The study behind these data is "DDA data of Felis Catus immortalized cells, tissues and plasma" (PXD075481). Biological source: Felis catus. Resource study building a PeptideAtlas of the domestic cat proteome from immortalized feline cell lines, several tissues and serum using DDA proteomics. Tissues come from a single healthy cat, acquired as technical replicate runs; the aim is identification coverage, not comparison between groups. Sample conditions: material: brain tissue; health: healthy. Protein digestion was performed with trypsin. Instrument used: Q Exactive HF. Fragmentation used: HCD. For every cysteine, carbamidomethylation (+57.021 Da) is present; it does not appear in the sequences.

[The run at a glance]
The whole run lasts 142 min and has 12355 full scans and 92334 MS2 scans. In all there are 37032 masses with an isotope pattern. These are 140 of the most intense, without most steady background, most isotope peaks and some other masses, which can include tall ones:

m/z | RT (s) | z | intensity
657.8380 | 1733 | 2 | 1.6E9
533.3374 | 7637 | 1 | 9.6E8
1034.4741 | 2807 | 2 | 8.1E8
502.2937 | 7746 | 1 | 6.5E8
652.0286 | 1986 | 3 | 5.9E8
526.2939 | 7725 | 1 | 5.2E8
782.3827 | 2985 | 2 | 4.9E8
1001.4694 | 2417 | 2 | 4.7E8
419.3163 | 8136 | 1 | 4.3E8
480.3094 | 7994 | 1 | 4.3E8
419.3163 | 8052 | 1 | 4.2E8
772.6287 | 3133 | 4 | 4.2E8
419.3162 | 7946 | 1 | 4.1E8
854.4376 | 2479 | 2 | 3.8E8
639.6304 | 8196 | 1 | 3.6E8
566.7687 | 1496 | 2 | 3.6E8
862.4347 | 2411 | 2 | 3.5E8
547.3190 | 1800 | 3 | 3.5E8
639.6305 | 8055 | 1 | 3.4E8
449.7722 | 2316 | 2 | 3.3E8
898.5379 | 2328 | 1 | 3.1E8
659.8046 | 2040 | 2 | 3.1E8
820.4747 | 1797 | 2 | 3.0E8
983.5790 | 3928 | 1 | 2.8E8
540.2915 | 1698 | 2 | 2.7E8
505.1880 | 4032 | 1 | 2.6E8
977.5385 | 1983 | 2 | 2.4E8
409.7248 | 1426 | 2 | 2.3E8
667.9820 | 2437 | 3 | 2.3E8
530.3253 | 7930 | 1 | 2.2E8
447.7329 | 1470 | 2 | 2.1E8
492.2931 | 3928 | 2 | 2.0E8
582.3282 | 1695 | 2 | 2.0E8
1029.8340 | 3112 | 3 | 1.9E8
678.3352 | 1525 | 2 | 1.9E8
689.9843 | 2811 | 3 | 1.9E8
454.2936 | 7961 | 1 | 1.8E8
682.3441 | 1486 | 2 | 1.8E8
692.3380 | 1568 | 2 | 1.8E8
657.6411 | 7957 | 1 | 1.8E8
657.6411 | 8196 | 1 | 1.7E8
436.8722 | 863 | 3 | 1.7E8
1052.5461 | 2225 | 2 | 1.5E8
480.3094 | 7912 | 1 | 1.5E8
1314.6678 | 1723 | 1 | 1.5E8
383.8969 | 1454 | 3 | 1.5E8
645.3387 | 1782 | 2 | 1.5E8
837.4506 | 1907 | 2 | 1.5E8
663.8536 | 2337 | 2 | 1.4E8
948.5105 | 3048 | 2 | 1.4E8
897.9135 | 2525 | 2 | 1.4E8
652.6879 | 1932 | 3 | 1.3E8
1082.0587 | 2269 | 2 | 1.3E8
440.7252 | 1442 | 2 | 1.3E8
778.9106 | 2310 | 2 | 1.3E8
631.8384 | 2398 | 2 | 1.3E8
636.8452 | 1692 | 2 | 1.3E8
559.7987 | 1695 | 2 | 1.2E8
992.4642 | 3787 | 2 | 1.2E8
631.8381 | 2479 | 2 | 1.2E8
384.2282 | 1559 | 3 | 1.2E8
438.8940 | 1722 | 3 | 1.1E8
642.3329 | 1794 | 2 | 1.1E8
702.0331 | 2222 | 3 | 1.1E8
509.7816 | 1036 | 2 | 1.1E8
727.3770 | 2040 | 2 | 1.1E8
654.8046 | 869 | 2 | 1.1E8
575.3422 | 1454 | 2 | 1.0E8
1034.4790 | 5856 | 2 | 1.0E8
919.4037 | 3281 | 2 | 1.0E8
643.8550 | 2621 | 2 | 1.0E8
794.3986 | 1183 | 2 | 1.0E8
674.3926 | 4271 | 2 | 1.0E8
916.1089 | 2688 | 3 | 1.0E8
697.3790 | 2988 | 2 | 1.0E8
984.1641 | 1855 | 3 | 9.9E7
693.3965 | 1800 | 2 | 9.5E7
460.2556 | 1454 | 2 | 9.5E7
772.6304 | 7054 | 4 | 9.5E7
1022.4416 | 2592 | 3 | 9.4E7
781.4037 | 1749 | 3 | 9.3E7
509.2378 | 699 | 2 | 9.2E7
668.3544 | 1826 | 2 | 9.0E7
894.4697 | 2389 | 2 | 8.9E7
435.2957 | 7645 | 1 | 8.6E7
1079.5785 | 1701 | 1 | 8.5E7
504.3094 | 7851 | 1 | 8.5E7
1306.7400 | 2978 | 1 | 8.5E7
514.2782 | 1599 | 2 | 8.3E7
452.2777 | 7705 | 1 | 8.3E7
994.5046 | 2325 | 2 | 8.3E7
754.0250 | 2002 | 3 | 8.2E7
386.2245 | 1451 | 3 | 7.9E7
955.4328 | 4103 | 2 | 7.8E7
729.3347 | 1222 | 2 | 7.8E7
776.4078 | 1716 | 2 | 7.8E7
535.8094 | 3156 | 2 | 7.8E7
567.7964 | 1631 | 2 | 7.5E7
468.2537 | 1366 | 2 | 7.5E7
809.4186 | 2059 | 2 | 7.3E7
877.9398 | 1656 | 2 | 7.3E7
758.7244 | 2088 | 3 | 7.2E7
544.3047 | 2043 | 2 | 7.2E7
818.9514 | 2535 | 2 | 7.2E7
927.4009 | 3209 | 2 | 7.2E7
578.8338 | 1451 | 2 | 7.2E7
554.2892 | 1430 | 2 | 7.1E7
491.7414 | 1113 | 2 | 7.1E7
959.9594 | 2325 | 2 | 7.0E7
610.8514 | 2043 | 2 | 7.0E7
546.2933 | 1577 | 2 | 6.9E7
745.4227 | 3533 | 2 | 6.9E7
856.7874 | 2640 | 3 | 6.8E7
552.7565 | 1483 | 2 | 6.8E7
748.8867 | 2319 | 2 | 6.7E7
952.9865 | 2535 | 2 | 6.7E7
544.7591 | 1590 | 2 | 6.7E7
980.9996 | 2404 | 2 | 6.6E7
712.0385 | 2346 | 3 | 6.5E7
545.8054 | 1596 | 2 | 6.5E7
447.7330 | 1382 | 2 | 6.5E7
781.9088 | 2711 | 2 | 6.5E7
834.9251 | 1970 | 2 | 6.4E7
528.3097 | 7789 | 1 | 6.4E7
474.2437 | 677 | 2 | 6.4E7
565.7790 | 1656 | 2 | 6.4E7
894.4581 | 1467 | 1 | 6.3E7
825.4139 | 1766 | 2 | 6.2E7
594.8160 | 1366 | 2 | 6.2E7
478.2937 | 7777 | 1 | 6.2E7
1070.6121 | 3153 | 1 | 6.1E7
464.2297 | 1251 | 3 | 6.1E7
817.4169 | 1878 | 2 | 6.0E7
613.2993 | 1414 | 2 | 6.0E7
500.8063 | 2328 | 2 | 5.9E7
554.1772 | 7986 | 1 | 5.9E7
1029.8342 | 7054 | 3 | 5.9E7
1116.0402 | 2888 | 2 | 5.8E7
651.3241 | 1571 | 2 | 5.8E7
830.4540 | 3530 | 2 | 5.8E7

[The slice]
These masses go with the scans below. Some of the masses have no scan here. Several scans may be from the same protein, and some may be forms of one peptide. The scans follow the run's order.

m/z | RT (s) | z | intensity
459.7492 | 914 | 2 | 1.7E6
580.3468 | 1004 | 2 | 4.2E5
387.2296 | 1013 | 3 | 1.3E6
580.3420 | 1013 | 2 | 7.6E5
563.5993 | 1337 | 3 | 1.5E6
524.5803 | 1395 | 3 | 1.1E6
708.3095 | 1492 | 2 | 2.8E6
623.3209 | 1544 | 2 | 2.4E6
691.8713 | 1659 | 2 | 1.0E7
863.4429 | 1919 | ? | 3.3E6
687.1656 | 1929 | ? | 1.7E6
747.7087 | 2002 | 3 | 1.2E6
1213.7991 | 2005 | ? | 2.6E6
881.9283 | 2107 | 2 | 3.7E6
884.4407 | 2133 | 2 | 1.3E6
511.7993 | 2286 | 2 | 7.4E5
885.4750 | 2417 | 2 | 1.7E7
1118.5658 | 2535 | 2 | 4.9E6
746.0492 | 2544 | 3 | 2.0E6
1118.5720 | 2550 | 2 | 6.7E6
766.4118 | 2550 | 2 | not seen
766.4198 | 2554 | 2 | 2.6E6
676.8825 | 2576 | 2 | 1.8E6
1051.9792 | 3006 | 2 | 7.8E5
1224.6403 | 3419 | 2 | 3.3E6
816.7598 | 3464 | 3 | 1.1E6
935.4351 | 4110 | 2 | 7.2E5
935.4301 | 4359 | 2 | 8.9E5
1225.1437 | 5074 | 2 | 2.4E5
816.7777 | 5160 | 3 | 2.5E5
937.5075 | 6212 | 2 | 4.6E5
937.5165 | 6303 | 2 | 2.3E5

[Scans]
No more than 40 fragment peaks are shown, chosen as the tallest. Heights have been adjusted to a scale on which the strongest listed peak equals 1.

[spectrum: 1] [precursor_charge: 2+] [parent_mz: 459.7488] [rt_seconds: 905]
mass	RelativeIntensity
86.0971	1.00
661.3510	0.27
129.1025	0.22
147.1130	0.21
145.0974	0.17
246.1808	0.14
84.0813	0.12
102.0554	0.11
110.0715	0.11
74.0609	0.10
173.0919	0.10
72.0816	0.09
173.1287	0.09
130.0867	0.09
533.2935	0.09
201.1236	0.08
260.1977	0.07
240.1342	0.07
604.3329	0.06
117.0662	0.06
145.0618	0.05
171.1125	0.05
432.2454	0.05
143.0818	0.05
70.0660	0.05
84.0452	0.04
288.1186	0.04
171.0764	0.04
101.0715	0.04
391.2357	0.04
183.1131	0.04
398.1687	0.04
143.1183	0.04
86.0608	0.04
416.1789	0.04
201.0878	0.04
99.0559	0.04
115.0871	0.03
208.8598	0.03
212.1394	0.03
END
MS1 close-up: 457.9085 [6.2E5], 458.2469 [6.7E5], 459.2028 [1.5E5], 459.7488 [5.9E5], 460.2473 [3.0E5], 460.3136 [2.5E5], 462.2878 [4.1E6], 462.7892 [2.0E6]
Likeliest peptide: GSLGATGEVK, probability 0.99
Protein: AHNAK nucleoprotein (AHNAK, A0ABI8ARF9)
Fragment ions:
72.0816 → V immonium
74.0609 → T immonium
84.0452 → E-H2O immonium
84.0813 → K-NH3 immonium
86.0971 → L/I immonium
102.0554 → E immonium
117.0662 → a2
129.1025 → y1-H2O
130.0867 → y1-NH3
143.1183 → LG-CO internal
145.0618 → b2
145.0974 → AT-CO internal
147.1130 → y1
171.1125 → LG internal
173.0919 → AT internal
173.1287 → SL-CO internal
183.1131 → SL-H2O internal
201.1236 → SL internal
240.1342 → b3-H2O
246.1808 → y2
288.1186 → TGE internal
432.2454 → y4
533.2935 → y5
604.3329 → y6
661.3510 → y7

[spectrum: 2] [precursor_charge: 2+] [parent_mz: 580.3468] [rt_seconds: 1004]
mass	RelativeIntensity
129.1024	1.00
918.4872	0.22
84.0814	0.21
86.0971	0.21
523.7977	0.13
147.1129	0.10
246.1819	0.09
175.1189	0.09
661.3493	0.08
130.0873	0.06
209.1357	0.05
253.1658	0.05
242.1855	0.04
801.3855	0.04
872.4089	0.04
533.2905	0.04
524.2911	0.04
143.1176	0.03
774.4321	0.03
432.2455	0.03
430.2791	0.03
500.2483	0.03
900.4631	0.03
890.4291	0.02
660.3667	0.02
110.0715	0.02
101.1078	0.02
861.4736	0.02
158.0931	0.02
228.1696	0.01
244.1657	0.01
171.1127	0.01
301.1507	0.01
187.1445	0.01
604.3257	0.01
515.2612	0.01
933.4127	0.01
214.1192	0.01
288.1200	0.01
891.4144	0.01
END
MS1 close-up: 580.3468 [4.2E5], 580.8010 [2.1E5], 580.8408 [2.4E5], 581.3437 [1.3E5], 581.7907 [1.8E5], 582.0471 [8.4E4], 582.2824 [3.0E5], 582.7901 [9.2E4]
Against scan 1, this peptide measures about 241.20 Da heavier. Shared peaks include scan 1's y1, y2, y4, y5, y6 and y7.
Likeliest peptide: IKGSLGATGEVK, probability 0.99
Protein: AHNAK nucleoprotein (AHNAK, A0ABI8ARF9)
Fragment ions:
84.0814 → K-NH3 immonium
86.0971 → L/I immonium
101.1078 → K immonium
129.1024 → y1-H2O
130.0873 → y1-NH3
147.1129 → y1
228.1696 → y2-H2O
242.1855 → b2
246.1819 → y2
288.1200 → TGE internal
432.2455 → y4
523.7977 → y11^2
533.2905 → y5
604.3257 → y6
661.3493 → y7
774.4321 → y8
861.4736 → y9
900.4631 → y10-H2O
918.4872 → y10
Another precursor seems to contribute: LRDDTEAAIR, charge 2, m/z 580.31; its peaks: y1 175.1189, y4 430.2791, b4 500.2483, y6 660.3667, b8 872.4089

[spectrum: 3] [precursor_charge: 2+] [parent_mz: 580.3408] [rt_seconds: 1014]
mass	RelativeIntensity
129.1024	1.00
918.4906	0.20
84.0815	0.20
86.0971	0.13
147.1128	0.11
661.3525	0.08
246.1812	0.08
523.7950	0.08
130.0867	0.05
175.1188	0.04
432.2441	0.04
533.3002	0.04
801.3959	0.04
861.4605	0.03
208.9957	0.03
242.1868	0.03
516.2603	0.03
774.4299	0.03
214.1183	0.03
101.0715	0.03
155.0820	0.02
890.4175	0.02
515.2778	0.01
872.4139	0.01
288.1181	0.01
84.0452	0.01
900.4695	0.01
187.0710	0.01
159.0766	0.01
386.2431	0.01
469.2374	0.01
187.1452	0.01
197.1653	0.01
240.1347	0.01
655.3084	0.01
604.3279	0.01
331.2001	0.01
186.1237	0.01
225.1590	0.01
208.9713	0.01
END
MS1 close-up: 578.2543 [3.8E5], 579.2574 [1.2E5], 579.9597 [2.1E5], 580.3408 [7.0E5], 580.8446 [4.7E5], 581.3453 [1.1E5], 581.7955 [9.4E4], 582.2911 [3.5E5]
The same precursor as scan 2 and at about the same time. Recurring here: scan 2's y4, y5, y6, y7, y8, y9, y10 and y11^2.
Likeliest peptide: IKGSLGATGEVK, probability 0.99
Protein: AHNAK nucleoprotein (AHNAK, A0ABI8ARF9)
Fragment ions:
84.0452 → E-H2O immonium
84.0815 → K-NH3 immonium
86.0971 → L/I immonium
129.1024 → y1-H2O
130.0867 → y1-NH3
147.1128 → y1
225.1590 → b2-NH3
242.1868 → b2
246.1812 → y2
288.1181 → TGE internal
386.2431 → b4
432.2441 → y4
515.2778 → y5-H2O
516.2603 → y5-NH3
523.7950 → y11^2
533.3002 → y5
604.3279 → y6
661.3525 → y7
774.4299 → y8
861.4605 → y9
900.4695 → y10-H2O
918.4906 → y10

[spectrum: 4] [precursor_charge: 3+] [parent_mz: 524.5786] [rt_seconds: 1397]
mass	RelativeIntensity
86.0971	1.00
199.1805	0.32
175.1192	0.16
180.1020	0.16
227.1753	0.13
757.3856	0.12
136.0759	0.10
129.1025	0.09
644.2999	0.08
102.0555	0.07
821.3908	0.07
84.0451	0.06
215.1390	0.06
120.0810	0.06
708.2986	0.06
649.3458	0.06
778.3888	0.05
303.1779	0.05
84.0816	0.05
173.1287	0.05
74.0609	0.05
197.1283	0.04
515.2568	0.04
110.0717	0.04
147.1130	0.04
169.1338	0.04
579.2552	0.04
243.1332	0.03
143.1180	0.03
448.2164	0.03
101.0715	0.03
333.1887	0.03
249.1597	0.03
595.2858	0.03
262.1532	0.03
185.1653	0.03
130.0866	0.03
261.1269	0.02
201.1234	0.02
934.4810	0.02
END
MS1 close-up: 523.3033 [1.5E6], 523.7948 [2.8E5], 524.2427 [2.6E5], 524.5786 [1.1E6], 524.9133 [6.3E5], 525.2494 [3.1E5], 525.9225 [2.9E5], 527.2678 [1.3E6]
Likeliest peptide: LM(+15.99)ASDM(+15.99)IESCVKR, probability 0.90
Protein: Calcium dependent secretion activator (CADPS, A0ABI7XQ34)
Fragment ions:
84.0451 → E-H2O immonium
84.0816 → K-NH3 immonium
86.0971 → L/I immonium
102.0555 → E immonium
175.1192 → y1
197.1283 → b2-CH4SO
261.1269 → b2
649.3458 → y5
778.3888 → y6

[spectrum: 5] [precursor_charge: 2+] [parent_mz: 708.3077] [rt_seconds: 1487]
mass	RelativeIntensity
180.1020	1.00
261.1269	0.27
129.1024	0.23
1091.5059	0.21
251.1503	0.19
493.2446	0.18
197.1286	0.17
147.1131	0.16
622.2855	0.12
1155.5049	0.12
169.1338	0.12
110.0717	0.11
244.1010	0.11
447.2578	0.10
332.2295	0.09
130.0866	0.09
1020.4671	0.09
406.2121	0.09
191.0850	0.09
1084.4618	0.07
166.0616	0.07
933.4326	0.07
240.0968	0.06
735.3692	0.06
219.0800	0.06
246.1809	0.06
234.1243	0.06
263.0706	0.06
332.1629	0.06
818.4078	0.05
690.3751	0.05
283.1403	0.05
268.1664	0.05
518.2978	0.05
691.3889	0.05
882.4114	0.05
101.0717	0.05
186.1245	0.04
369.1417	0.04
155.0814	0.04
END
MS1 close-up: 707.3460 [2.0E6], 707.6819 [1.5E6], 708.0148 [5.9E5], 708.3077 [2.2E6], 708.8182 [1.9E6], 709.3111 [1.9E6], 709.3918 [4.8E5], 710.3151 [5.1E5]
Compared with scan 4, the neutral mass is about 156.11 Da lighter. Shared peaks include scan 4's b2. Moved by the same mass: that scan's y5 to 493.2446 (y4 here), y6 to 622.2855 (y5 here).
Likeliest peptide: LM(+15.99)ASDM(+15.99)IESCVK, probability 0.99
Protein: Calcium dependent secretion activator (CADPS, A0ABI7XQ34)
Fragment ions:
129.1024 → y1-H2O
130.0866 → y1-NH3
147.1131 → y1
197.1286 → b2-CH4SO
246.1809 → y2
261.1269 → b2
268.1664 → b3-CH4SO
332.1629 → b3
406.2121 → y3
493.2446 → y4
622.2855 → y5
735.3692 → y6
818.4078 → y7-CH4SO
882.4114 → y7
933.4326 → y8-CH4SO
1020.4671 → y9-CH4SO
1084.4618 → y9
1091.5059 → y10-CH4SO
1155.5049 → y10

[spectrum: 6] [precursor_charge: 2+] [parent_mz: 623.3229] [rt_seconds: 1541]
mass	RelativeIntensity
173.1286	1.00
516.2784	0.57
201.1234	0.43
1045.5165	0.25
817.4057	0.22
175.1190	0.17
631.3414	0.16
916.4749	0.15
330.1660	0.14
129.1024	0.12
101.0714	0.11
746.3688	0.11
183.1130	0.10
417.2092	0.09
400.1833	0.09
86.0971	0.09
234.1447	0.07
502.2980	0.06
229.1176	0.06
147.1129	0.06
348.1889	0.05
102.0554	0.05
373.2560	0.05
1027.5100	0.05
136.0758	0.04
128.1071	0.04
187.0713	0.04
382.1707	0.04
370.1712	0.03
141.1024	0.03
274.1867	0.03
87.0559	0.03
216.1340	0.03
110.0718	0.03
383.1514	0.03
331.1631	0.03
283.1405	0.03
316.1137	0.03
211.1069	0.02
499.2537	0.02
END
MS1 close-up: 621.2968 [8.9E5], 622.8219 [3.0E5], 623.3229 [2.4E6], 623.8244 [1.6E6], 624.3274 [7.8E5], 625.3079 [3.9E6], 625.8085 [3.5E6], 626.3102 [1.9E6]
Likeliest peptide: TVEVADEEVVR, probability 0.99
Protein: Metadherin (MTDH, A0ABI7ZI33)
Fragment ions:
102.0554 → E immonium
173.1286 → a2
175.1190 → y1
183.1130 → b2-H2O
187.0713 → AD internal
201.1234 → b2
211.1069 → VE-H2O internal
229.1176 → VE internal
274.1867 → y2
316.1137 → ADE internal
330.1660 → b3
373.2560 → y3
502.2980 → y4
631.3414 → y5
746.3688 → y6
817.4057 → y7
916.4749 → y8
1027.5100 → y9-H2O
1045.5165 → y9

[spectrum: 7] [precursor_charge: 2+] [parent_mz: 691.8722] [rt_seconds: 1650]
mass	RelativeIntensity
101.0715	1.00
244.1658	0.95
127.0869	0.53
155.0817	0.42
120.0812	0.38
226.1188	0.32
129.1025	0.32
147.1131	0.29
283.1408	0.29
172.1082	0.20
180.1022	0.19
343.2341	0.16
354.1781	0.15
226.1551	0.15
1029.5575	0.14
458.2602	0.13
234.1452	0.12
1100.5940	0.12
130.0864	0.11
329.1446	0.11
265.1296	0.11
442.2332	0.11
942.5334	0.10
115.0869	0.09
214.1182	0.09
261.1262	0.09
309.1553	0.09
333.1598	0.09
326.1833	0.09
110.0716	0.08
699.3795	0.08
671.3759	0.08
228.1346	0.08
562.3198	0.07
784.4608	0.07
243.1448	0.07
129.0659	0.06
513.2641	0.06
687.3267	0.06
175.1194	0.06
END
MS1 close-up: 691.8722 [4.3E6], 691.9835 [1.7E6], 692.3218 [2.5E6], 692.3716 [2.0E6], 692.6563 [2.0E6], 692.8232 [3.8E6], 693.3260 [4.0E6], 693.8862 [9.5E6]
Likeliest peptide: GPQASSALNVDVPK, probability 0.99
Protein: AHNAK nucleoprotein (AHNAK, A0ABI8ARF9)
Fragment ions:
101.0715 → Q immonium
127.0869 → a2
129.1025 → y1-H2O
130.0864 → y1-NH3
147.1131 → y1
155.0817 → b2
214.1182 → NV internal
226.1188 → PQ internal
226.1551 → y2-H2O
228.1346 → LN internal
244.1658 → y2
265.1296 → b3-H2O
283.1408 → b3
326.1833 → a4
329.1446 → NVD internal
343.2341 → y3
354.1781 → b4
442.2332 → LNVD internal
458.2602 → y4
671.3759 → y6
784.4608 → y7
942.5334 → y9
1029.5575 → y10
1100.5940 → y11

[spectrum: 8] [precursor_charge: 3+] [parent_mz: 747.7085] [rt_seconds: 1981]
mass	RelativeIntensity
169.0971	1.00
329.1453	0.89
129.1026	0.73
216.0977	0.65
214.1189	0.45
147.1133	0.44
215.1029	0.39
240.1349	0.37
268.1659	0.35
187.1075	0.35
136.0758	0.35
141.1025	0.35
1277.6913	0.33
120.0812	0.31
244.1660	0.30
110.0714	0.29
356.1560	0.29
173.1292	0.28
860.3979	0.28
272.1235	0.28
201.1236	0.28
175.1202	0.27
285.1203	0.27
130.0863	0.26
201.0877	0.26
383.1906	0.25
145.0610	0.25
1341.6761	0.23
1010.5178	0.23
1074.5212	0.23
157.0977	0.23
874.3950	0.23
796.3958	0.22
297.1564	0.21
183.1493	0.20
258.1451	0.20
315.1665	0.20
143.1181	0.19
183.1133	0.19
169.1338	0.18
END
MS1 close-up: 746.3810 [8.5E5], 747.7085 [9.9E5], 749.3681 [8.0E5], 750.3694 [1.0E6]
Likeliest peptide: GGVDVSGAVSAPAVTLGEGHM(+15.99)SVK, probability 0.90
Protein: AHNAK nucleoprotein (AHNAK, A0ABI8ARF9)
Fragment ions:
110.0714 → H immonium
129.1026 → y1-H2O
130.0863 → y1-NH3
147.1133 → y1
214.1189 → b3
216.0977 → SGA internal
240.1349 → APA internal
258.1451 → AVS internal
268.1659 → PAV internal
272.1235 → GVD internal
315.1665 → VSGA internal
329.1453 → b4
796.3958 → y8-CH4SO
860.3979 → y8
1074.5212 → y10
1277.6913 → y13-CH4SO
1341.6761 → y13

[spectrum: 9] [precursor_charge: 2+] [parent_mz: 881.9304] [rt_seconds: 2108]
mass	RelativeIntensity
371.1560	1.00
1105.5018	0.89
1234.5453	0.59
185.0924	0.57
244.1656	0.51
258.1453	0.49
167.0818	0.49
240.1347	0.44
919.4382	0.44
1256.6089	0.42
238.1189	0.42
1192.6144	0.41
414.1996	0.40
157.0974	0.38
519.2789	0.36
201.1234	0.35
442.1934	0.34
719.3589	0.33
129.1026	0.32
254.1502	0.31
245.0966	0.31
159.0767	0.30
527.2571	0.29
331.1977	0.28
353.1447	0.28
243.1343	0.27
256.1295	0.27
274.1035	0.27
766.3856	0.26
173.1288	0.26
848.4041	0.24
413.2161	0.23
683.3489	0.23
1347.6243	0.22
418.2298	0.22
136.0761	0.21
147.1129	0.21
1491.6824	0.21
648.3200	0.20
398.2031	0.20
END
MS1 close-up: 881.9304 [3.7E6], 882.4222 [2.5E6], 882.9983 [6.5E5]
Likeliest peptide: ASLGSLEGEAEAETSSPK, probability 0.99
Protein: AHNAK nucleoprotein (AHNAK, A0ABI8ARF9)
Fragment ions:
129.1026 → y1-H2O
147.1129 → y1
159.0767 → b2
240.1347 → SLG-H2O internal
244.1656 → y2
254.1502 → b3-H2O
258.1453 → SLG internal
331.1977 → y3
398.2031 → b5-H2O
418.2298 → y4
519.2789 → y5
648.3200 → y6
719.3589 → y7
848.4041 → y8
919.4382 → y9
1105.5018 → y11
1234.5453 → y12
1347.6243 → y13
1491.6824 → y15

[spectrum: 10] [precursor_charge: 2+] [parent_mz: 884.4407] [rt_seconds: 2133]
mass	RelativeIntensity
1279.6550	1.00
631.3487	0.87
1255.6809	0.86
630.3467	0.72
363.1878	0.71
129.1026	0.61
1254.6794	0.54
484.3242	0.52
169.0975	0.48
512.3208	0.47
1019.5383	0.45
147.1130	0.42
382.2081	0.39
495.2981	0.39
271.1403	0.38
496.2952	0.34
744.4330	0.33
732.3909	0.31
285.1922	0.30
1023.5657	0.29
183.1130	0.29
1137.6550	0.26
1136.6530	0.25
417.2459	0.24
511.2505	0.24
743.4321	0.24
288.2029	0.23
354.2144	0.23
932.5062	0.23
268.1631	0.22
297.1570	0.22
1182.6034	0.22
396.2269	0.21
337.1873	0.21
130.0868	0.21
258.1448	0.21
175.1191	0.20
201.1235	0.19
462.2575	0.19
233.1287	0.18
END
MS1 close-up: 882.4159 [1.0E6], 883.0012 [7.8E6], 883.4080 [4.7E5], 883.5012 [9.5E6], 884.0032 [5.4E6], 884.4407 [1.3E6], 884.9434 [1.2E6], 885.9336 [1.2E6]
Likeliest peptide: ISSSNPYSTVTVDELR, probability 0.99
Protein: Actinin alpha 2 (ACTN2, A0ABI7XGL5)
Fragment ions:
175.1191 → y1
183.1130 → b2-H2O
201.1235 → b2
288.2029 → y2
417.2459 → y3
732.3909 → y6
932.5062 → y8
1019.5383 → y9
1182.6034 → y10
1279.6550 → y11

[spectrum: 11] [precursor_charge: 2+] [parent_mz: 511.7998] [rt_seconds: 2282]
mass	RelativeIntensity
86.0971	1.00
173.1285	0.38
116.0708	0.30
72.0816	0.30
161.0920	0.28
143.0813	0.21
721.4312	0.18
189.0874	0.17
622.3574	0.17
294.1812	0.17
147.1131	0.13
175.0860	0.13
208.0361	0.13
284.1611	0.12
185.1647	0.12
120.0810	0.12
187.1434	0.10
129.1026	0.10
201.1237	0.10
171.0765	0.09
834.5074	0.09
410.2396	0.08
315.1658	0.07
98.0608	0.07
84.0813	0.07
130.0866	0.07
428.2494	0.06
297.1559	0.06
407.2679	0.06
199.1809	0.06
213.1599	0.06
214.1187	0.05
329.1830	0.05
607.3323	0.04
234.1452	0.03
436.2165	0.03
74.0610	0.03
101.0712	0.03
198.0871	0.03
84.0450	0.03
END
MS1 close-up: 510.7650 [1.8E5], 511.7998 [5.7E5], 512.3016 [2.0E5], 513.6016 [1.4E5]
Likeliest peptide: STLVNTLFK, probability 0.99
Protein: Septin-type G domain-containing protein (SEPTIN3, A0ABI7ZIF5)
Fragment ions:
72.0816 → V immonium
74.0610 → T immonium
84.0813 → K-NH3 immonium
86.0971 → L/I immonium
120.0810 → F immonium
129.1026 → y1-H2O
130.0866 → y1-NH3
147.1131 → y1
161.0920 → a2
171.0765 → b2-H2O
185.1647 → LV-CO internal
189.0874 → b2
213.1599 → LV internal
214.1187 → VN internal
284.1611 → b3-H2O
294.1812 → y2
297.1559 → VNT-H2O internal
315.1658 → VNT internal
329.1830 → NTL internal
407.2679 → y3
428.2494 → TLVN internal
622.3574 → y5
721.4312 → y6
834.5074 → y7

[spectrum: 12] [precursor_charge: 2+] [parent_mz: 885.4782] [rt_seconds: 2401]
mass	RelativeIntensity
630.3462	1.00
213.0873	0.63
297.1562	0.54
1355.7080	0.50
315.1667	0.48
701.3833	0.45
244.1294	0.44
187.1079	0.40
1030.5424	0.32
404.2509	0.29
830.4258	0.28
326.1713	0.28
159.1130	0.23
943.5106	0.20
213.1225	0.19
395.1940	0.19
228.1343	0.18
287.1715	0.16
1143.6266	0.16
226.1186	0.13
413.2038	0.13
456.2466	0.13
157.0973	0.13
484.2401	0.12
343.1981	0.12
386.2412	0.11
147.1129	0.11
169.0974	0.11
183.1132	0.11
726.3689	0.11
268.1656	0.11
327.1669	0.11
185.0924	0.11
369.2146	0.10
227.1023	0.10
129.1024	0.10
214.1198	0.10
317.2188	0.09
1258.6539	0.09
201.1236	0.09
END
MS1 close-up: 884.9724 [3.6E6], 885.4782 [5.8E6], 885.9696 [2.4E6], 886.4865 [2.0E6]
Likeliest peptide: VSVGAPDLSLEAPESGIK as its M+1 isotope, probability 0.98
Protein: AHNAK nucleoprotein (AHNAK, A0ABI8ARF9)
Fragment ions:
129.1024 → y1-H2O
147.1129 → y1
157.0973 → VG internal
159.1130 → a2
169.0974 → b2-H2O
183.1132 → LS-H2O internal
185.0924 → PD-CO internal
187.1079 → b2
201.1236 → LS internal
213.0873 → PD internal
226.1186 → GAP internal
227.1023 → PE internal
228.1343 → VGA internal
244.1294 → SVG internal
268.1656 → b3-H2O
315.1667 → SVGA internal
317.2188 → y3
326.1713 → PDL internal
343.1981 → b4
386.2412 → y4-H2O
404.2509 → y4
413.2038 → PDLS internal
484.2401 → PESGI internal
630.3462 → y6
701.3833 → y7
830.4258 → y8
943.5106 → y9
1030.5424 → y10
1143.6266 → y11
1258.6539 → y12
1355.7080 → y13

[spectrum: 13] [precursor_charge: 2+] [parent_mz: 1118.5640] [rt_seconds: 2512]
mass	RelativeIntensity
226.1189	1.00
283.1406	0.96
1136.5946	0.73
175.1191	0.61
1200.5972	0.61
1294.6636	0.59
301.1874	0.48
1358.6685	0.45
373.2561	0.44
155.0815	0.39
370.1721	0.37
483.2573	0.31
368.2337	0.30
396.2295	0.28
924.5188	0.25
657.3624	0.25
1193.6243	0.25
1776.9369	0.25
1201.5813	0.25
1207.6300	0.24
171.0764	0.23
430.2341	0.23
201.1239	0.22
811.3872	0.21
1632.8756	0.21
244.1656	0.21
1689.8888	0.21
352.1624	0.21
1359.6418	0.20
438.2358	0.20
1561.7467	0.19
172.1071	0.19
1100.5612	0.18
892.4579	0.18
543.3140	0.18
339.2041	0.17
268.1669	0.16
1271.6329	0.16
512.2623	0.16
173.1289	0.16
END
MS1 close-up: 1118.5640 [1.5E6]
Likeliest peptide: GPQISGPQISAPDM(+15.99)ALNLEGPK, probability 0.99
Protein: AHNAK nucleoprotein (AHNAK, A0ABI8ARF9)
Fragment ions:
155.0815 → b2
244.1656 → y2
283.1406 → b3
301.1874 → y3
339.2041 → PQI internal
370.1721 → SGPQ internal
396.2295 → b4
430.2341 → y4
483.2573 → b5
543.3140 → y5
657.3624 → y6
924.5188 → y9-CH4SO
1136.5946 → y11-CH4SO
1200.5972 → y11
1207.6300 → y12-CH4SO
1271.6329 → y12
1294.6636 → y13-CH4SO
1358.6685 → y13
1689.8888 → y17-CH4SO

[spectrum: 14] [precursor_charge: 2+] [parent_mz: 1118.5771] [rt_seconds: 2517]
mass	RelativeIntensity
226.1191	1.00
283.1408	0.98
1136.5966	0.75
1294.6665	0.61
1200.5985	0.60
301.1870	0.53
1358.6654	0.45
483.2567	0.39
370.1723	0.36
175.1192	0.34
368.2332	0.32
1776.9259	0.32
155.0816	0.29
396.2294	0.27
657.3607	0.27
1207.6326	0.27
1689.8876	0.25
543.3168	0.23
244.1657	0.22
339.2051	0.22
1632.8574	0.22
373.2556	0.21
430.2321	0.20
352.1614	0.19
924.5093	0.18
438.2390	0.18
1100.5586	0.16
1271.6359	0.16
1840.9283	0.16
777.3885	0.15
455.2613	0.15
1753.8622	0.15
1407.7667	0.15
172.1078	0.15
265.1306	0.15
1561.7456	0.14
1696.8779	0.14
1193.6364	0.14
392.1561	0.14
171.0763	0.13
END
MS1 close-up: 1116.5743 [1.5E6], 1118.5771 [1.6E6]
Same precursor as scan 13 and at about the same time. The peaks in common include scan 13's y2, y3, y4, y5, y6, y11, y12 and y13.
Likeliest peptide: GPQISGPQISAPDM(+15.99)ALNLEGPK, probability 0.99
Protein: AHNAK nucleoprotein (AHNAK, A0ABI8ARF9)
Fragment ions:
155.0816 → b2
226.1191 → PQ internal
244.1657 → y2
265.1306 → b3-H2O
283.1408 → b3
301.1870 → y3
339.2051 → PQI internal
368.2332 → a4
370.1723 → SGPQ internal
396.2294 → b4
430.2321 → y4
455.2613 → a5
483.2567 → b5
543.3168 → y5
657.3607 → y6
1136.5966 → y11-CH4SO
1200.5985 → y11
1207.6326 → y12-CH4SO
1271.6359 → y12
1294.6665 → y13-CH4SO
1358.6654 → y13
1561.7456 → b16-H2O
1632.8574 → y16-CH4SO
1689.8876 → y17-CH4SO
1696.8779 → y16
1753.8622 → y17
1776.9259 → y18-CH4SO
1840.9283 → y18

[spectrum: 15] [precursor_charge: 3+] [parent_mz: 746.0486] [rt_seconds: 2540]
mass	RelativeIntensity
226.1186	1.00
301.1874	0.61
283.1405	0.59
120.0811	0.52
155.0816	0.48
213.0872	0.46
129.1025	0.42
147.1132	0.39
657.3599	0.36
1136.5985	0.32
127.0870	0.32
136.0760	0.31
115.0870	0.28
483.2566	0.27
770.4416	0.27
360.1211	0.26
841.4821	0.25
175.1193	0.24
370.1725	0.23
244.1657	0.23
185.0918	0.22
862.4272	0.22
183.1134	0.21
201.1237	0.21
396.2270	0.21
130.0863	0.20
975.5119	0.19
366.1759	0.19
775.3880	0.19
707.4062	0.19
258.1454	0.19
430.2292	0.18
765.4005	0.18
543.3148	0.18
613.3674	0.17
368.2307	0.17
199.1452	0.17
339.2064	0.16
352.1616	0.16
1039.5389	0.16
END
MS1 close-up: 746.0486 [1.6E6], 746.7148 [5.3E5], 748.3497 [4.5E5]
Same neutral mass as scan 13, at another charge and at about the same time. Shared peaks include that scan's b3, b4, b5, y2, y3, y4, y5 and y6.
Likeliest peptide: GPQISGPQISAPDM(+15.99)ALNLEGPK, probability 0.99
Protein: AHNAK nucleoprotein (AHNAK, A0ABI8ARF9)
Fragment ions:
127.0870 → a2
129.1025 → y1-H2O
130.0863 → y1-NH3
147.1132 → y1
155.0816 → b2
183.1134 → IS-H2O internal
185.0918 → PD-CO internal
201.1237 → IS internal
213.0872 → PD internal
226.1186 → PQ internal
244.1657 → y2
258.1454 → ISG internal
283.1405 → b3
301.1874 → y3
360.1211 → PDM(+15.99) internal
368.2307 → a4
370.1725 → SGPQ internal
396.2270 → b4
430.2292 → y4
483.2566 → b5
543.3148 → y5
657.3599 → y6
770.4416 → y7
841.4821 → y8
1039.5389 → y10-CH4SO
1136.5985 → y11-CH4SO

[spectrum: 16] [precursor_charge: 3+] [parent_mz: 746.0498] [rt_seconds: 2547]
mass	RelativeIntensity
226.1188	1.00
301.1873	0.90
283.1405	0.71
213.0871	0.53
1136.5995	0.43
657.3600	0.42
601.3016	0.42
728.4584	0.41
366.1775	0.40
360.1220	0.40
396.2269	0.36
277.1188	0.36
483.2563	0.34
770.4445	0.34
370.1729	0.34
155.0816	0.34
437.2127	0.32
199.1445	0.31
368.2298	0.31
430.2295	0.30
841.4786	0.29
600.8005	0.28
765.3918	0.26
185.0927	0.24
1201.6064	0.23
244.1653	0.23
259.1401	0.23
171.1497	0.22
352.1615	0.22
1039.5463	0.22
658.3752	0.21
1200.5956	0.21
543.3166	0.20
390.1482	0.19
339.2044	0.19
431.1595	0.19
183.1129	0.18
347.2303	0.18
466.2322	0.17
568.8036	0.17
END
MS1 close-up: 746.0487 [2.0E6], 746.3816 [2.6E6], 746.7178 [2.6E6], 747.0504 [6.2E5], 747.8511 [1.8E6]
The same precursor as scan 15 and at about the same time. The peaks in common include scan 15's b5, y2, y3, y4, y5, y6, y7 and y8.
Likeliest peptide: GPQISGPQISAPDM(+15.99)ALNLEGPK, probability 0.99
Protein: AHNAK nucleoprotein (AHNAK, A0ABI8ARF9)
Fragment ions:
155.0816 → b2
185.0927 → PD-CO internal
213.0871 → PD internal
226.1188 → PQ internal
244.1653 → y2
283.1405 → b3
301.1873 → y3
339.2044 → PQI internal
360.1220 → PDM(+15.99) internal
368.2298 → a4
370.1729 → SGPQ internal
396.2269 → b4
430.2295 → y4
431.1595 → APDM(+15.99) internal
466.2322 → b5-NH3
483.2563 → b5
543.3166 → y5
568.8036 → y11-CH4SO^2
600.8005 → y11^2
601.3016 → y11^2 13C
657.3600 → y6
765.3918 → b8
770.4445 → y7
841.4786 → y8
1039.5463 → y10-CH4SO
1136.5995 → y11-CH4SO
1200.5956 → y11
1201.6064 → y11 13C

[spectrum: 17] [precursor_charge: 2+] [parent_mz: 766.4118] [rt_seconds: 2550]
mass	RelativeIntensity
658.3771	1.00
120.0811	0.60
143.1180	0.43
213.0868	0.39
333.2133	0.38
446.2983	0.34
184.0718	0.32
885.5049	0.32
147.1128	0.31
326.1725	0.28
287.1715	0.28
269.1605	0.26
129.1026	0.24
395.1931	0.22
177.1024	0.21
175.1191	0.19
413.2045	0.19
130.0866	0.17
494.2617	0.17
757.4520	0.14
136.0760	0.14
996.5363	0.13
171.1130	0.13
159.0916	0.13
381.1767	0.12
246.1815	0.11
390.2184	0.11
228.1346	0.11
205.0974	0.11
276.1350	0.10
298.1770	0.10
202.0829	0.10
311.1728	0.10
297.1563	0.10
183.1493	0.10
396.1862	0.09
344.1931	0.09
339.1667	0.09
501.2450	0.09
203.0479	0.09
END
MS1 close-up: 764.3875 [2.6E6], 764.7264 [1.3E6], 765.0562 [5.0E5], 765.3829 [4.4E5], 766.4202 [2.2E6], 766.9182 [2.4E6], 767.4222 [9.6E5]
Likeliest peptide: GSGIGFQGAVPDISVK, probability 0.99
Protein: AHNAK nucleoprotein (AHNAK, A0ABI8ARF9)
Fragment ions:
120.0811 → F immonium
129.1026 → y1-H2O
130.0866 → y1-NH3
143.1180 → GI-CO internal
147.1128 → y1
171.1130 → GI internal
177.1024 → GF-CO internal
184.0718 → b3-H2O
202.0829 → b3
205.0974 → GF internal
213.0868 → PD internal
228.1346 → GIG internal
246.1815 → y2
276.1350 → FQ internal
297.1563 → b4-H2O
326.1725 → PDI internal
333.2133 → y3
413.2045 → PDIS internal
446.2983 → y4
501.2450 → b6-H2O
658.3771 → y6
757.4520 → y7
885.5049 → y9
996.5363 → y10-NH3

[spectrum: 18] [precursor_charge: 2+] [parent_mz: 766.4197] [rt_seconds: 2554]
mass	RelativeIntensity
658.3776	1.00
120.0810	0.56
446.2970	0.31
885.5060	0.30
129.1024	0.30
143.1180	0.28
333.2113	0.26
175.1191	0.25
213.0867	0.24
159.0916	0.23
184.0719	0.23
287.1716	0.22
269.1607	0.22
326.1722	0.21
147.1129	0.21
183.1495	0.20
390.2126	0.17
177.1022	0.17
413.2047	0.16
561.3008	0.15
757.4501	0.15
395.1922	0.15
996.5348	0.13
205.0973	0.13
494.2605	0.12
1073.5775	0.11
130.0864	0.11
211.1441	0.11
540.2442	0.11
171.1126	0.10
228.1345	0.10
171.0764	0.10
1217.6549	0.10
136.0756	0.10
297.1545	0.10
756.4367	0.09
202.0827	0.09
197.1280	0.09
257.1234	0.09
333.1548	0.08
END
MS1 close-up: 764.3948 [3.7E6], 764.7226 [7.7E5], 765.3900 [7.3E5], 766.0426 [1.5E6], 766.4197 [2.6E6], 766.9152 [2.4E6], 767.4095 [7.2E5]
Same precursor as scan 17 and at about the same time. Recurring here: scan 17's b3, y1, y3, y4, y6, y7 and y9.
Likeliest peptide: GSGIGFQGAVPDISVK, probability 0.99
Protein: AHNAK nucleoprotein (AHNAK, A0ABI8ARF9)
Fragment ions:
120.0810 → F immonium
129.1024 → y1-H2O
130.0864 → y1-NH3
143.1180 → GI-CO internal
147.1129 → y1
171.1126 → GI internal
177.1022 → GF-CO internal
184.0719 → b3-H2O
197.1280 → VP internal
202.0827 → b3
205.0973 → GF internal
213.0867 → PD internal
228.1345 → GIG internal
257.1234 → QGA internal
297.1545 → b4-H2O
326.1722 → PDI internal
333.1548 → GFQ internal
333.2113 → y3
413.2047 → PDIS internal
446.2970 → y4
658.3776 → y6
757.4501 → y7
885.5060 → y9
996.5348 → y10-NH3
1217.6549 → y12

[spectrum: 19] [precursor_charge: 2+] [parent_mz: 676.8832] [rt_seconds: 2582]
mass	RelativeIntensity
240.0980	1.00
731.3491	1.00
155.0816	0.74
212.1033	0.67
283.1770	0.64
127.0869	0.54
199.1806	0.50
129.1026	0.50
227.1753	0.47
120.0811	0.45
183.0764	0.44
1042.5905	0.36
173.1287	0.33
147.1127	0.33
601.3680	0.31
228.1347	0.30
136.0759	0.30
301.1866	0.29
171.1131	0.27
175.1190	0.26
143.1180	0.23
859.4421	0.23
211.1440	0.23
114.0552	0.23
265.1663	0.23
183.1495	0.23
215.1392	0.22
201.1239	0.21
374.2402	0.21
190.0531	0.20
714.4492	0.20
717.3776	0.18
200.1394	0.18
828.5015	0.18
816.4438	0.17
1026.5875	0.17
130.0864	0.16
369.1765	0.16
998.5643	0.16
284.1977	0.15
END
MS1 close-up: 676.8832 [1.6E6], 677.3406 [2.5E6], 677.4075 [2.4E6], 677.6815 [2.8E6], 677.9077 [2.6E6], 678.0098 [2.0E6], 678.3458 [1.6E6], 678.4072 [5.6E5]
Likeliest peptide: GPGVDVNLGGLNLK, probability 0.99
Protein: AHNAK nucleoprotein (AHNAK, A0ABI8ARF9)
Fragment ions:
127.0869 → a2
129.1026 → y1-H2O
130.0864 → y1-NH3
147.1127 → y1
155.0816 → b2
212.1033 → b3
228.1347 → LGG internal
369.1765 → PGVD internal
374.2402 → y3
601.3680 → y6
714.4492 → y7
828.5015 → y8
1042.5905 → y10
Another precursor seems to contribute: ILTPLVSLDTPGK, charge 2, m/z 677.41; its peaks: b2 227.1753, y3 301.1866, y7 717.3776, y8 816.4438, y10 1026.5875

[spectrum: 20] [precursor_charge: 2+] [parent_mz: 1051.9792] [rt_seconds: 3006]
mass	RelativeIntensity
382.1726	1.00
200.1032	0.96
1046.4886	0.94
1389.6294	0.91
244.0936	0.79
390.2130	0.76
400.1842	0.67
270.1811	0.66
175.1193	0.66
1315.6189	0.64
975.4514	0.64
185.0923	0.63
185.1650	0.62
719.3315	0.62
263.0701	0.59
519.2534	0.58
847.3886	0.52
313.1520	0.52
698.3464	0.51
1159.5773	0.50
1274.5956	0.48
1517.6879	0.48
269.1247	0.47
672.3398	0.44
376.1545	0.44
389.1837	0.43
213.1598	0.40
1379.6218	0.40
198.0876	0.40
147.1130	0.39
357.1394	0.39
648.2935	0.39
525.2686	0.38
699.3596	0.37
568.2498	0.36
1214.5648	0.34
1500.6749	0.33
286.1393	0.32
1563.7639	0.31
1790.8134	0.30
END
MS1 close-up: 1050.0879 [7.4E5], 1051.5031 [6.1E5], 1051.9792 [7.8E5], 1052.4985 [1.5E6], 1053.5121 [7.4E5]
Likeliest peptide: (+42.01)-AAQSWQDDLAQQAEEGSAR, probability 0.99
Protein: Metadherin (MTDH, A0ABI7ZI33)
Fragment ions:
175.1193 → y1
185.0923 → b2
200.1032 → AQ internal
244.0936 → QD internal
313.1520 → b3
382.1726 → b4-H2O
390.2130 → y4
400.1842 → b4
519.2534 → y5
568.2498 → b5-H2O
648.2935 → y6
719.3315 → y7
847.3886 → y8
975.4514 → y9
1046.4886 → y10
1159.5773 → y11
1274.5956 → y12
1389.6294 → y13
1500.6749 → y14-NH3
1517.6879 → y14
1790.8134 → y16
Another precursor seems to contribute: IVGLDQVTGM(+15.99)TETAFGSAYK, charge 2, m/z 1052.51; its peaks: y1 147.1130, b2 213.1598, b3 270.1811, y5 525.2686, y6 672.3398, y13 1379.6218

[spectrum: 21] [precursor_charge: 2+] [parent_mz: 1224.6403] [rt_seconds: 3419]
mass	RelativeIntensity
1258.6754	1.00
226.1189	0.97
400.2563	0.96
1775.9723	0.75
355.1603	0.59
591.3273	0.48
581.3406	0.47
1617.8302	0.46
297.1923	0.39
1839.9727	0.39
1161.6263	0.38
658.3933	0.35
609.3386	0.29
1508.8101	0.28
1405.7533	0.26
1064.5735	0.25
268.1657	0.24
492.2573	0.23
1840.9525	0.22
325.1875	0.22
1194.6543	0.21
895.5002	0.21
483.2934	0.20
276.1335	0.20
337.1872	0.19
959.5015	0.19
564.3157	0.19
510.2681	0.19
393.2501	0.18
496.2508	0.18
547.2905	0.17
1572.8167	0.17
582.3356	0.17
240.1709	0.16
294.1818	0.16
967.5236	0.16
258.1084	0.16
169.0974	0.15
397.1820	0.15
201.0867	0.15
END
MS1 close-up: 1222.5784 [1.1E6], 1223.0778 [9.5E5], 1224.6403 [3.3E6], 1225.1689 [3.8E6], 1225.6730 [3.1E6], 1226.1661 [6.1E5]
Likeliest peptide: GPAVGGGLPGISVQGLEGNLQM(+15.99)PGVK, probability 0.90
Protein: AHNAK nucleoprotein (AHNAK, A0ABI8ARF9)
Fragment ions:
226.1189 → b3
268.1657 → PAV internal
297.1923 → a4
325.1875 → b4
400.2563 → y4
483.2934 → y5-CH4SO
496.2508 → b7
547.2905 → y5
581.3406 → a8
591.3273 → b8-H2O
609.3386 → b8
895.5002 → y9-CH4SO
959.5015 → y9
1194.6543 → y12-CH4SO
1508.8101 → y15-CH4SO
1572.8167 → y15
1775.9723 → y18-CH4SO
1839.9727 → y18

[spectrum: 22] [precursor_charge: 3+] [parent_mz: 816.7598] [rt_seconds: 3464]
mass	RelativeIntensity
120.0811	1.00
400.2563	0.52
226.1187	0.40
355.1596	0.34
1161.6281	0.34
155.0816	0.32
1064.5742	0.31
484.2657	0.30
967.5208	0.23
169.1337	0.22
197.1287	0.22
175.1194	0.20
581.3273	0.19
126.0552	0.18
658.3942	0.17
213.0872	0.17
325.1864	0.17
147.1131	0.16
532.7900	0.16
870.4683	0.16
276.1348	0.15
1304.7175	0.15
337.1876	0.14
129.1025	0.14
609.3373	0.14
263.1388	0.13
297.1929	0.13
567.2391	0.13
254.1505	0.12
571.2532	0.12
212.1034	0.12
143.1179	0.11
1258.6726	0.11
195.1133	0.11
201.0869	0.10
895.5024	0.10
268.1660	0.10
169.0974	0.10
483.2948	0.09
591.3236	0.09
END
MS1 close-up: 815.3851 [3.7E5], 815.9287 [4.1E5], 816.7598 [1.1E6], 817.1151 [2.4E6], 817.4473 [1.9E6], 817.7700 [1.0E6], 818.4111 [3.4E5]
The same neutral mass as scan 21, in a different charge state. The peaks in common include scan 21's b3, b4, b8 and y4.
Likeliest peptide: GPAVGGGLPGISVQGLEGNLQM(+15.99)PGVK, probability 0.60
Protein: AHNAK nucleoprotein (AHNAK, A0ABI8ARF9), if the peptide is right
Fragment ions:
129.1025 → y1-H2O
147.1131 → y1
155.0816 → b2
226.1187 → b3
254.1505 → PGV internal
268.1660 → PAV internal
297.1929 → a4
325.1864 → b4
400.2563 → y4
483.2948 → y5-CH4SO
591.3236 → b8-H2O
609.3373 → b8
895.5024 → y9-CH4SO

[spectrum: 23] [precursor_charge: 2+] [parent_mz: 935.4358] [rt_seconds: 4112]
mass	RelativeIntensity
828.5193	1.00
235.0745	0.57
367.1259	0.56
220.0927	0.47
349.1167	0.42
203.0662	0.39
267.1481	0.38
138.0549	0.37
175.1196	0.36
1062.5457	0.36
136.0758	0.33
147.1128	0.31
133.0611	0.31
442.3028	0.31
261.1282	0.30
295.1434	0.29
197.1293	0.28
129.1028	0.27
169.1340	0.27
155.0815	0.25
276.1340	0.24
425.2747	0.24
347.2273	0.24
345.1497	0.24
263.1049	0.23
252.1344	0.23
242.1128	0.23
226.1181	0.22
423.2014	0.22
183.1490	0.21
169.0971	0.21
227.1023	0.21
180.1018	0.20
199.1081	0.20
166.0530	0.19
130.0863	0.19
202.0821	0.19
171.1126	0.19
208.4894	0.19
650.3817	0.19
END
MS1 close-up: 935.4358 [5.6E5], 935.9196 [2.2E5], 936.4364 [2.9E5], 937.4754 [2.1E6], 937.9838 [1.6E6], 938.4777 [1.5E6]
Likeliest peptide: GPSFNM(+15.99)ASPEADFGVSLK, probability 0.90
Protein: AHNAK nucleoprotein (AHNAK, A0ABI8ARF9)
Fragment ions:
129.1028 → y1-H2O
130.0863 → y1-NH3
147.1128 → y1
155.0815 → b2
242.1128 → b3
347.2273 → y3
650.3817 → y6
1062.5457 → y10

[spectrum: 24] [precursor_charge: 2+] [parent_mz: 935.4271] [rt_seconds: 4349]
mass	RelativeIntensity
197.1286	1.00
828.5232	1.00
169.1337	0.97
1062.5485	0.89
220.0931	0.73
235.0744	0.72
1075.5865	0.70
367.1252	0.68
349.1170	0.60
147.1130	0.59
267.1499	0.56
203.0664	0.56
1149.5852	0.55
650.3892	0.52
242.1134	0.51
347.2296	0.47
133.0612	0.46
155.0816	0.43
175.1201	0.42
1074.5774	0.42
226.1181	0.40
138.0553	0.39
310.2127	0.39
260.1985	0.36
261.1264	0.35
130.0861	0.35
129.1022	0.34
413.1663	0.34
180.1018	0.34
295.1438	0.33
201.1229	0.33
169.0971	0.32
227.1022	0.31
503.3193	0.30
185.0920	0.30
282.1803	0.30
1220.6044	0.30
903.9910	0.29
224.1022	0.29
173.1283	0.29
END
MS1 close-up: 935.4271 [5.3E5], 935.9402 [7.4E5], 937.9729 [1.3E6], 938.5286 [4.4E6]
Same precursor as scan 23, but 4 min later. Recurring here: scan 23's b2, b3, y1, y3, y6 and y10.
Likeliest peptide: GPSFNM(+15.99)ASPEADFGVSLK, probability 0.99
Protein: AHNAK nucleoprotein (AHNAK, A0ABI8ARF9)
Fragment ions:
129.1022 → y1-H2O
130.0861 → y1-NH3
147.1130 → y1
155.0816 → b2
224.1022 → b3-H2O
242.1134 → b3
260.1985 → y2
347.2296 → y3
413.1663 → PEAD internal
503.3193 → y5
650.3892 → y6
1062.5485 → y10
1149.5852 → y11

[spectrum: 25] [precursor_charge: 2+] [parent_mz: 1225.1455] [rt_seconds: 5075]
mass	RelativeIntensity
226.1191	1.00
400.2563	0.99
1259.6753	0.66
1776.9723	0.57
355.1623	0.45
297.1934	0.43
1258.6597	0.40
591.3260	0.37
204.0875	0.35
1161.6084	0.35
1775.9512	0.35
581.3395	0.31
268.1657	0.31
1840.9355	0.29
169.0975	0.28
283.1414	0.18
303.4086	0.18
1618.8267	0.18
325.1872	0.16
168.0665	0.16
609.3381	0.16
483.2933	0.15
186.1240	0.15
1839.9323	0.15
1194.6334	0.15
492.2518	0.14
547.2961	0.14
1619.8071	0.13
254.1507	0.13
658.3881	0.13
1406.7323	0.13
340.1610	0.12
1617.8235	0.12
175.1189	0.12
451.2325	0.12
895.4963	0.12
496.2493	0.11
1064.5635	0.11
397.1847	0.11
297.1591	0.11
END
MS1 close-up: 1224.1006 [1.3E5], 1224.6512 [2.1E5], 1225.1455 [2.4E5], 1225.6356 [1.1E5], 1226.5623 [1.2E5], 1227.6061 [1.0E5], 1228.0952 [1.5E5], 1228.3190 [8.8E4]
Against scan 21, this peptide measures about 1.01 Da heavier. The peaks in common include scan 21's b3, b4, b7, b8, y4 and y5.
Likeliest peptide: GPAVGGGLPGISVQ(+0.98)GLEGNLQM(+15.99)PGVK, probability 0.65; else GPAVGGGLPGISVQGLEGNLQM(+15.99)PGVK as its M+1 isotope, probability 0.20
Deamidation and a 13C precursor both add about 1 Da.
Protein: AHNAK nucleoprotein (AHNAK, A0ABI8ARF9)
Fragment ions for the first candidate:
226.1191 → b3
254.1507 → PGV internal
268.1657 → PAV internal
297.1934 → a4
325.1872 → b4
400.2563 → y4
483.2933 → y5-CH4SO
496.2493 → b7
547.2961 → y5
581.3395 → a8
591.3260 → b8-H2O
609.3381 → b8
895.4963 → y9-CH4SO
1258.6597 → y12
1840.9355 → y18

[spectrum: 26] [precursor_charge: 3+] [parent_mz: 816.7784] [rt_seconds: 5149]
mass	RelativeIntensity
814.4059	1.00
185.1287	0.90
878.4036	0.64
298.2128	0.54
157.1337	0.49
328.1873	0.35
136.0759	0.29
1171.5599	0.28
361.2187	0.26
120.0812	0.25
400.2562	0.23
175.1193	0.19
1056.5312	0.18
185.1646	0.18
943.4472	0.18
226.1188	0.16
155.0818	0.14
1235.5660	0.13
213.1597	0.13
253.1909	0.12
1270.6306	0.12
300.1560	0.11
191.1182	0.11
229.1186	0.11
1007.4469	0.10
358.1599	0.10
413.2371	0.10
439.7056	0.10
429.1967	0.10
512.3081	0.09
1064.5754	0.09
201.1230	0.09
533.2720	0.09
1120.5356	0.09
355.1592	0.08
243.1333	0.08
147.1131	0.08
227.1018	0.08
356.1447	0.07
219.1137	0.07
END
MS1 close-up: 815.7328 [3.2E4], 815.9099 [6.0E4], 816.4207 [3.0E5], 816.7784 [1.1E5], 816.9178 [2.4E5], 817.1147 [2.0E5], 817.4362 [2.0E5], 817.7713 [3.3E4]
Likeliest peptide: GPAVGGGLPGISVQGLEGNLQM(+15.99)PGVK, probability 0.60
Protein: AHNAK nucleoprotein (AHNAK, A0ABI8ARF9), if the peptide is right
Fragment ions:
147.1131 → y1
155.0818 → b2
226.1188 → b3
400.2562 → y4
Another precursor seems to contribute: AILVDLEPGTM(+15.99)DSVR, charge 2, m/z 816.41; its peaks: y1 175.1193, b2 185.1287, b3 298.2128, y3 361.2187, b5 512.3081, y8 878.4036, y9 1007.4469, y10 1120.5356

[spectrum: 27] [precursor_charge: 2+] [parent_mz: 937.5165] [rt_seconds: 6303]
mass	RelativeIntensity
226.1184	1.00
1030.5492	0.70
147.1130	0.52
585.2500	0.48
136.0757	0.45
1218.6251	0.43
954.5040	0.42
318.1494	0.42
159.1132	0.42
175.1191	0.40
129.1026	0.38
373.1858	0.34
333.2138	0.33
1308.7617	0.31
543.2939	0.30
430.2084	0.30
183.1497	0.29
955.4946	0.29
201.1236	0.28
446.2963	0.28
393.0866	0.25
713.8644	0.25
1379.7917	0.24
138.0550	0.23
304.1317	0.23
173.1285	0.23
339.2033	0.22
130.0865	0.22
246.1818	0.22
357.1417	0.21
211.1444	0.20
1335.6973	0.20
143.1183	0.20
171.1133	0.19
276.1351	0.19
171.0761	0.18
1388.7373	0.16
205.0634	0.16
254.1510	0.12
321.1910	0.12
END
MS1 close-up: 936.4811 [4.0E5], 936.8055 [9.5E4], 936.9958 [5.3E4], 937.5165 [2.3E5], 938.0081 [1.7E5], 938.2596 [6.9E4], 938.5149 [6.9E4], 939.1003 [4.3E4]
Likeliest peptide: LPQFGISTPGSDLDISVK, probability 0.99
Protein: AHNAK nucleoprotein (AHNAK, A0ABI8ARF9)
Fragment ions:
129.1026 → y1-H2O
130.0865 → y1-NH3
147.1130 → y1
183.1497 → a2
211.1444 → b2
246.1818 → y2
321.1910 → b3-H2O
333.2138 → y3
339.2033 → b3
357.1417 → PGSD internal
373.1858 → PQF internal
430.2084 → PQFG internal
446.2963 → y4
543.2939 → b5
585.2500 → PGSDLD internal
1030.5492 → y10
1218.6251 → y12
1388.7373 → y14

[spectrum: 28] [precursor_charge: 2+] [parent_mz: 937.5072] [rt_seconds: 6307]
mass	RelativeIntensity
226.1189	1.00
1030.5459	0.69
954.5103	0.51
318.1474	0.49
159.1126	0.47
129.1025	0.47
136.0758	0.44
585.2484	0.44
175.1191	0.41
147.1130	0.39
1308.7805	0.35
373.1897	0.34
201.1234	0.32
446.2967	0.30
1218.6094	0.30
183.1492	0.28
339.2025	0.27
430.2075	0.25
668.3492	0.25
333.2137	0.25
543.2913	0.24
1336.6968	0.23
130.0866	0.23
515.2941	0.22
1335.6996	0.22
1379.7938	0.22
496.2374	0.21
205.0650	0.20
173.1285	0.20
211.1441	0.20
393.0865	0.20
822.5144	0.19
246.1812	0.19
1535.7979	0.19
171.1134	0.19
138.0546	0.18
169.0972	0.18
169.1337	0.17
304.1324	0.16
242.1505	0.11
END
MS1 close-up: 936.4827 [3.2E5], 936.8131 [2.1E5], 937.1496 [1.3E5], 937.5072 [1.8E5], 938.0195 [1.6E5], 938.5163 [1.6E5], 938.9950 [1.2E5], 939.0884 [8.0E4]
Same precursor as scan 27 and at about the same time. Recurring here: that scan's b2, b3, b5, y1, y2, y3, y4 and y10.
Likeliest peptide: LPQFGISTPGSDLDISVK, probability 0.99
Protein: AHNAK nucleoprotein (AHNAK, A0ABI8ARF9)
Fragment ions:
129.1025 → y1-H2O
130.0866 → y1-NH3
147.1130 → y1
183.1492 → a2
211.1441 → b2
246.1812 → y2
333.2137 → y3
339.2025 → b3
373.1897 → PQF internal
430.2075 → PQFG internal
446.2967 → y4
515.2941 → a5
543.2913 → b5
585.2484 → PGSDLD internal
1030.5459 → y10
1535.7979 → y15

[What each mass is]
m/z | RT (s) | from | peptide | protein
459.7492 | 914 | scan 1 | GSLGATGEVK | AHNAK
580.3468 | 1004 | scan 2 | IKGSLGATGEVK | AHNAK
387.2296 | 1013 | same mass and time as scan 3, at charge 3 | IKGSLGATGEVK | AHNAK
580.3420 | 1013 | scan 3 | IKGSLGATGEVK | AHNAK
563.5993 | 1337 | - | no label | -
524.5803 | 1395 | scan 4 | LM(+15.99)ASDM(+15.99)IESCVKR | CADPS
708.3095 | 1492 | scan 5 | LM(+15.99)ASDM(+15.99)IESCVK | CADPS
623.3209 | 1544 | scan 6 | TVEVADEEVVR | MTDH
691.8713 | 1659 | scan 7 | GPQASSALNVDVPK | AHNAK
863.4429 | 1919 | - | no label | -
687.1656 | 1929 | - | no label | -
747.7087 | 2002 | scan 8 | GGVDVSGAVSAPAVTLGEGHM(+15.99)SVK | AHNAK
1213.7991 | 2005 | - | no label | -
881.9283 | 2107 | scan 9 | ASLGSLEGEAEAETSSPK | AHNAK
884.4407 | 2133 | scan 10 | ISSSNPYSTVTVDELR | ACTN2
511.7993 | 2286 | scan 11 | STLVNTLFK | SEPTIN3
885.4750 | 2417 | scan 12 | VSVGAPDLSLEAPESGIK as its M+1 isotope | AHNAK
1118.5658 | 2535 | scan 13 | GPQISGPQISAPDM(+15.99)ALNLEGPK | AHNAK
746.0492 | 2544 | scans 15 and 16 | GPQISGPQISAPDM(+15.99)ALNLEGPK | AHNAK
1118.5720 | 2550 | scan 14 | GPQISGPQISAPDM(+15.99)ALNLEGPK | AHNAK
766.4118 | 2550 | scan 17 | GSGIGFQGAVPDISVK | AHNAK
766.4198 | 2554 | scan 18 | GSGIGFQGAVPDISVK | AHNAK
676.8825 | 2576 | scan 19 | GPGVDVNLGGLNLK | AHNAK
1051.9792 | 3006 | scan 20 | (+42.01)-AAQSWQDDLAQQAEEGSAR | MTDH
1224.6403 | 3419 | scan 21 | GPAVGGGLPGISVQGLEGNLQM(+15.99)PGVK | AHNAK
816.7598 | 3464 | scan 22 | GPAVGGGLPGISVQGLEGNLQM(+15.99)PGVK (uncertain) | AHNAK, if the peptide is right
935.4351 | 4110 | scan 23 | GPSFNM(+15.99)ASPEADFGVSLK | AHNAK
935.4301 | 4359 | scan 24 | GPSFNM(+15.99)ASPEADFGVSLK | AHNAK
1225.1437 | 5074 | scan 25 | GPAVGGGLPGISVQ(+0.98)GLEGNLQM(+15.99)PGVK (uncertain) | AHNAK
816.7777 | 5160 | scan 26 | GPAVGGGLPGISVQGLEGNLQM(+15.99)PGVK (uncertain) | AHNAK, if the peptide is right
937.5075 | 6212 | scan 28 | LPQFGISTPGSDLDISVK | AHNAK
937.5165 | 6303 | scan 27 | LPQFGISTPGSDLDISVK | AHNAK

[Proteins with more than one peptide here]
- Scans 1, 2, 3, 7, 8, 9, 12, 13, 14, 15, 16, 17, 18, 19, 21, 23, 24, 25, 27 and 28: 12 peptides of AHNAK nucleoprotein (AHNAK, A0ABI8ARF9). These scans cover residues 5296-5313, 5319-5336, 5346-5419, 5450-5483, 5489-5512, 5520-5533 and 5661-5678 of its 5784 residues. Scans 22 and 26 may belong here too.
- Scans 4 and 5: 2 peptides of Calcium dependent secretion activator (CADPS, A0ABI7XQ34). These scans cover residues 1177-1189 of its 1432 residues.
- Scans 6 and 20: 2 peptides of Metadherin (MTDH, A0ABI7ZI33). These scans cover residues 2-20 and 132-142 of its 612 residues.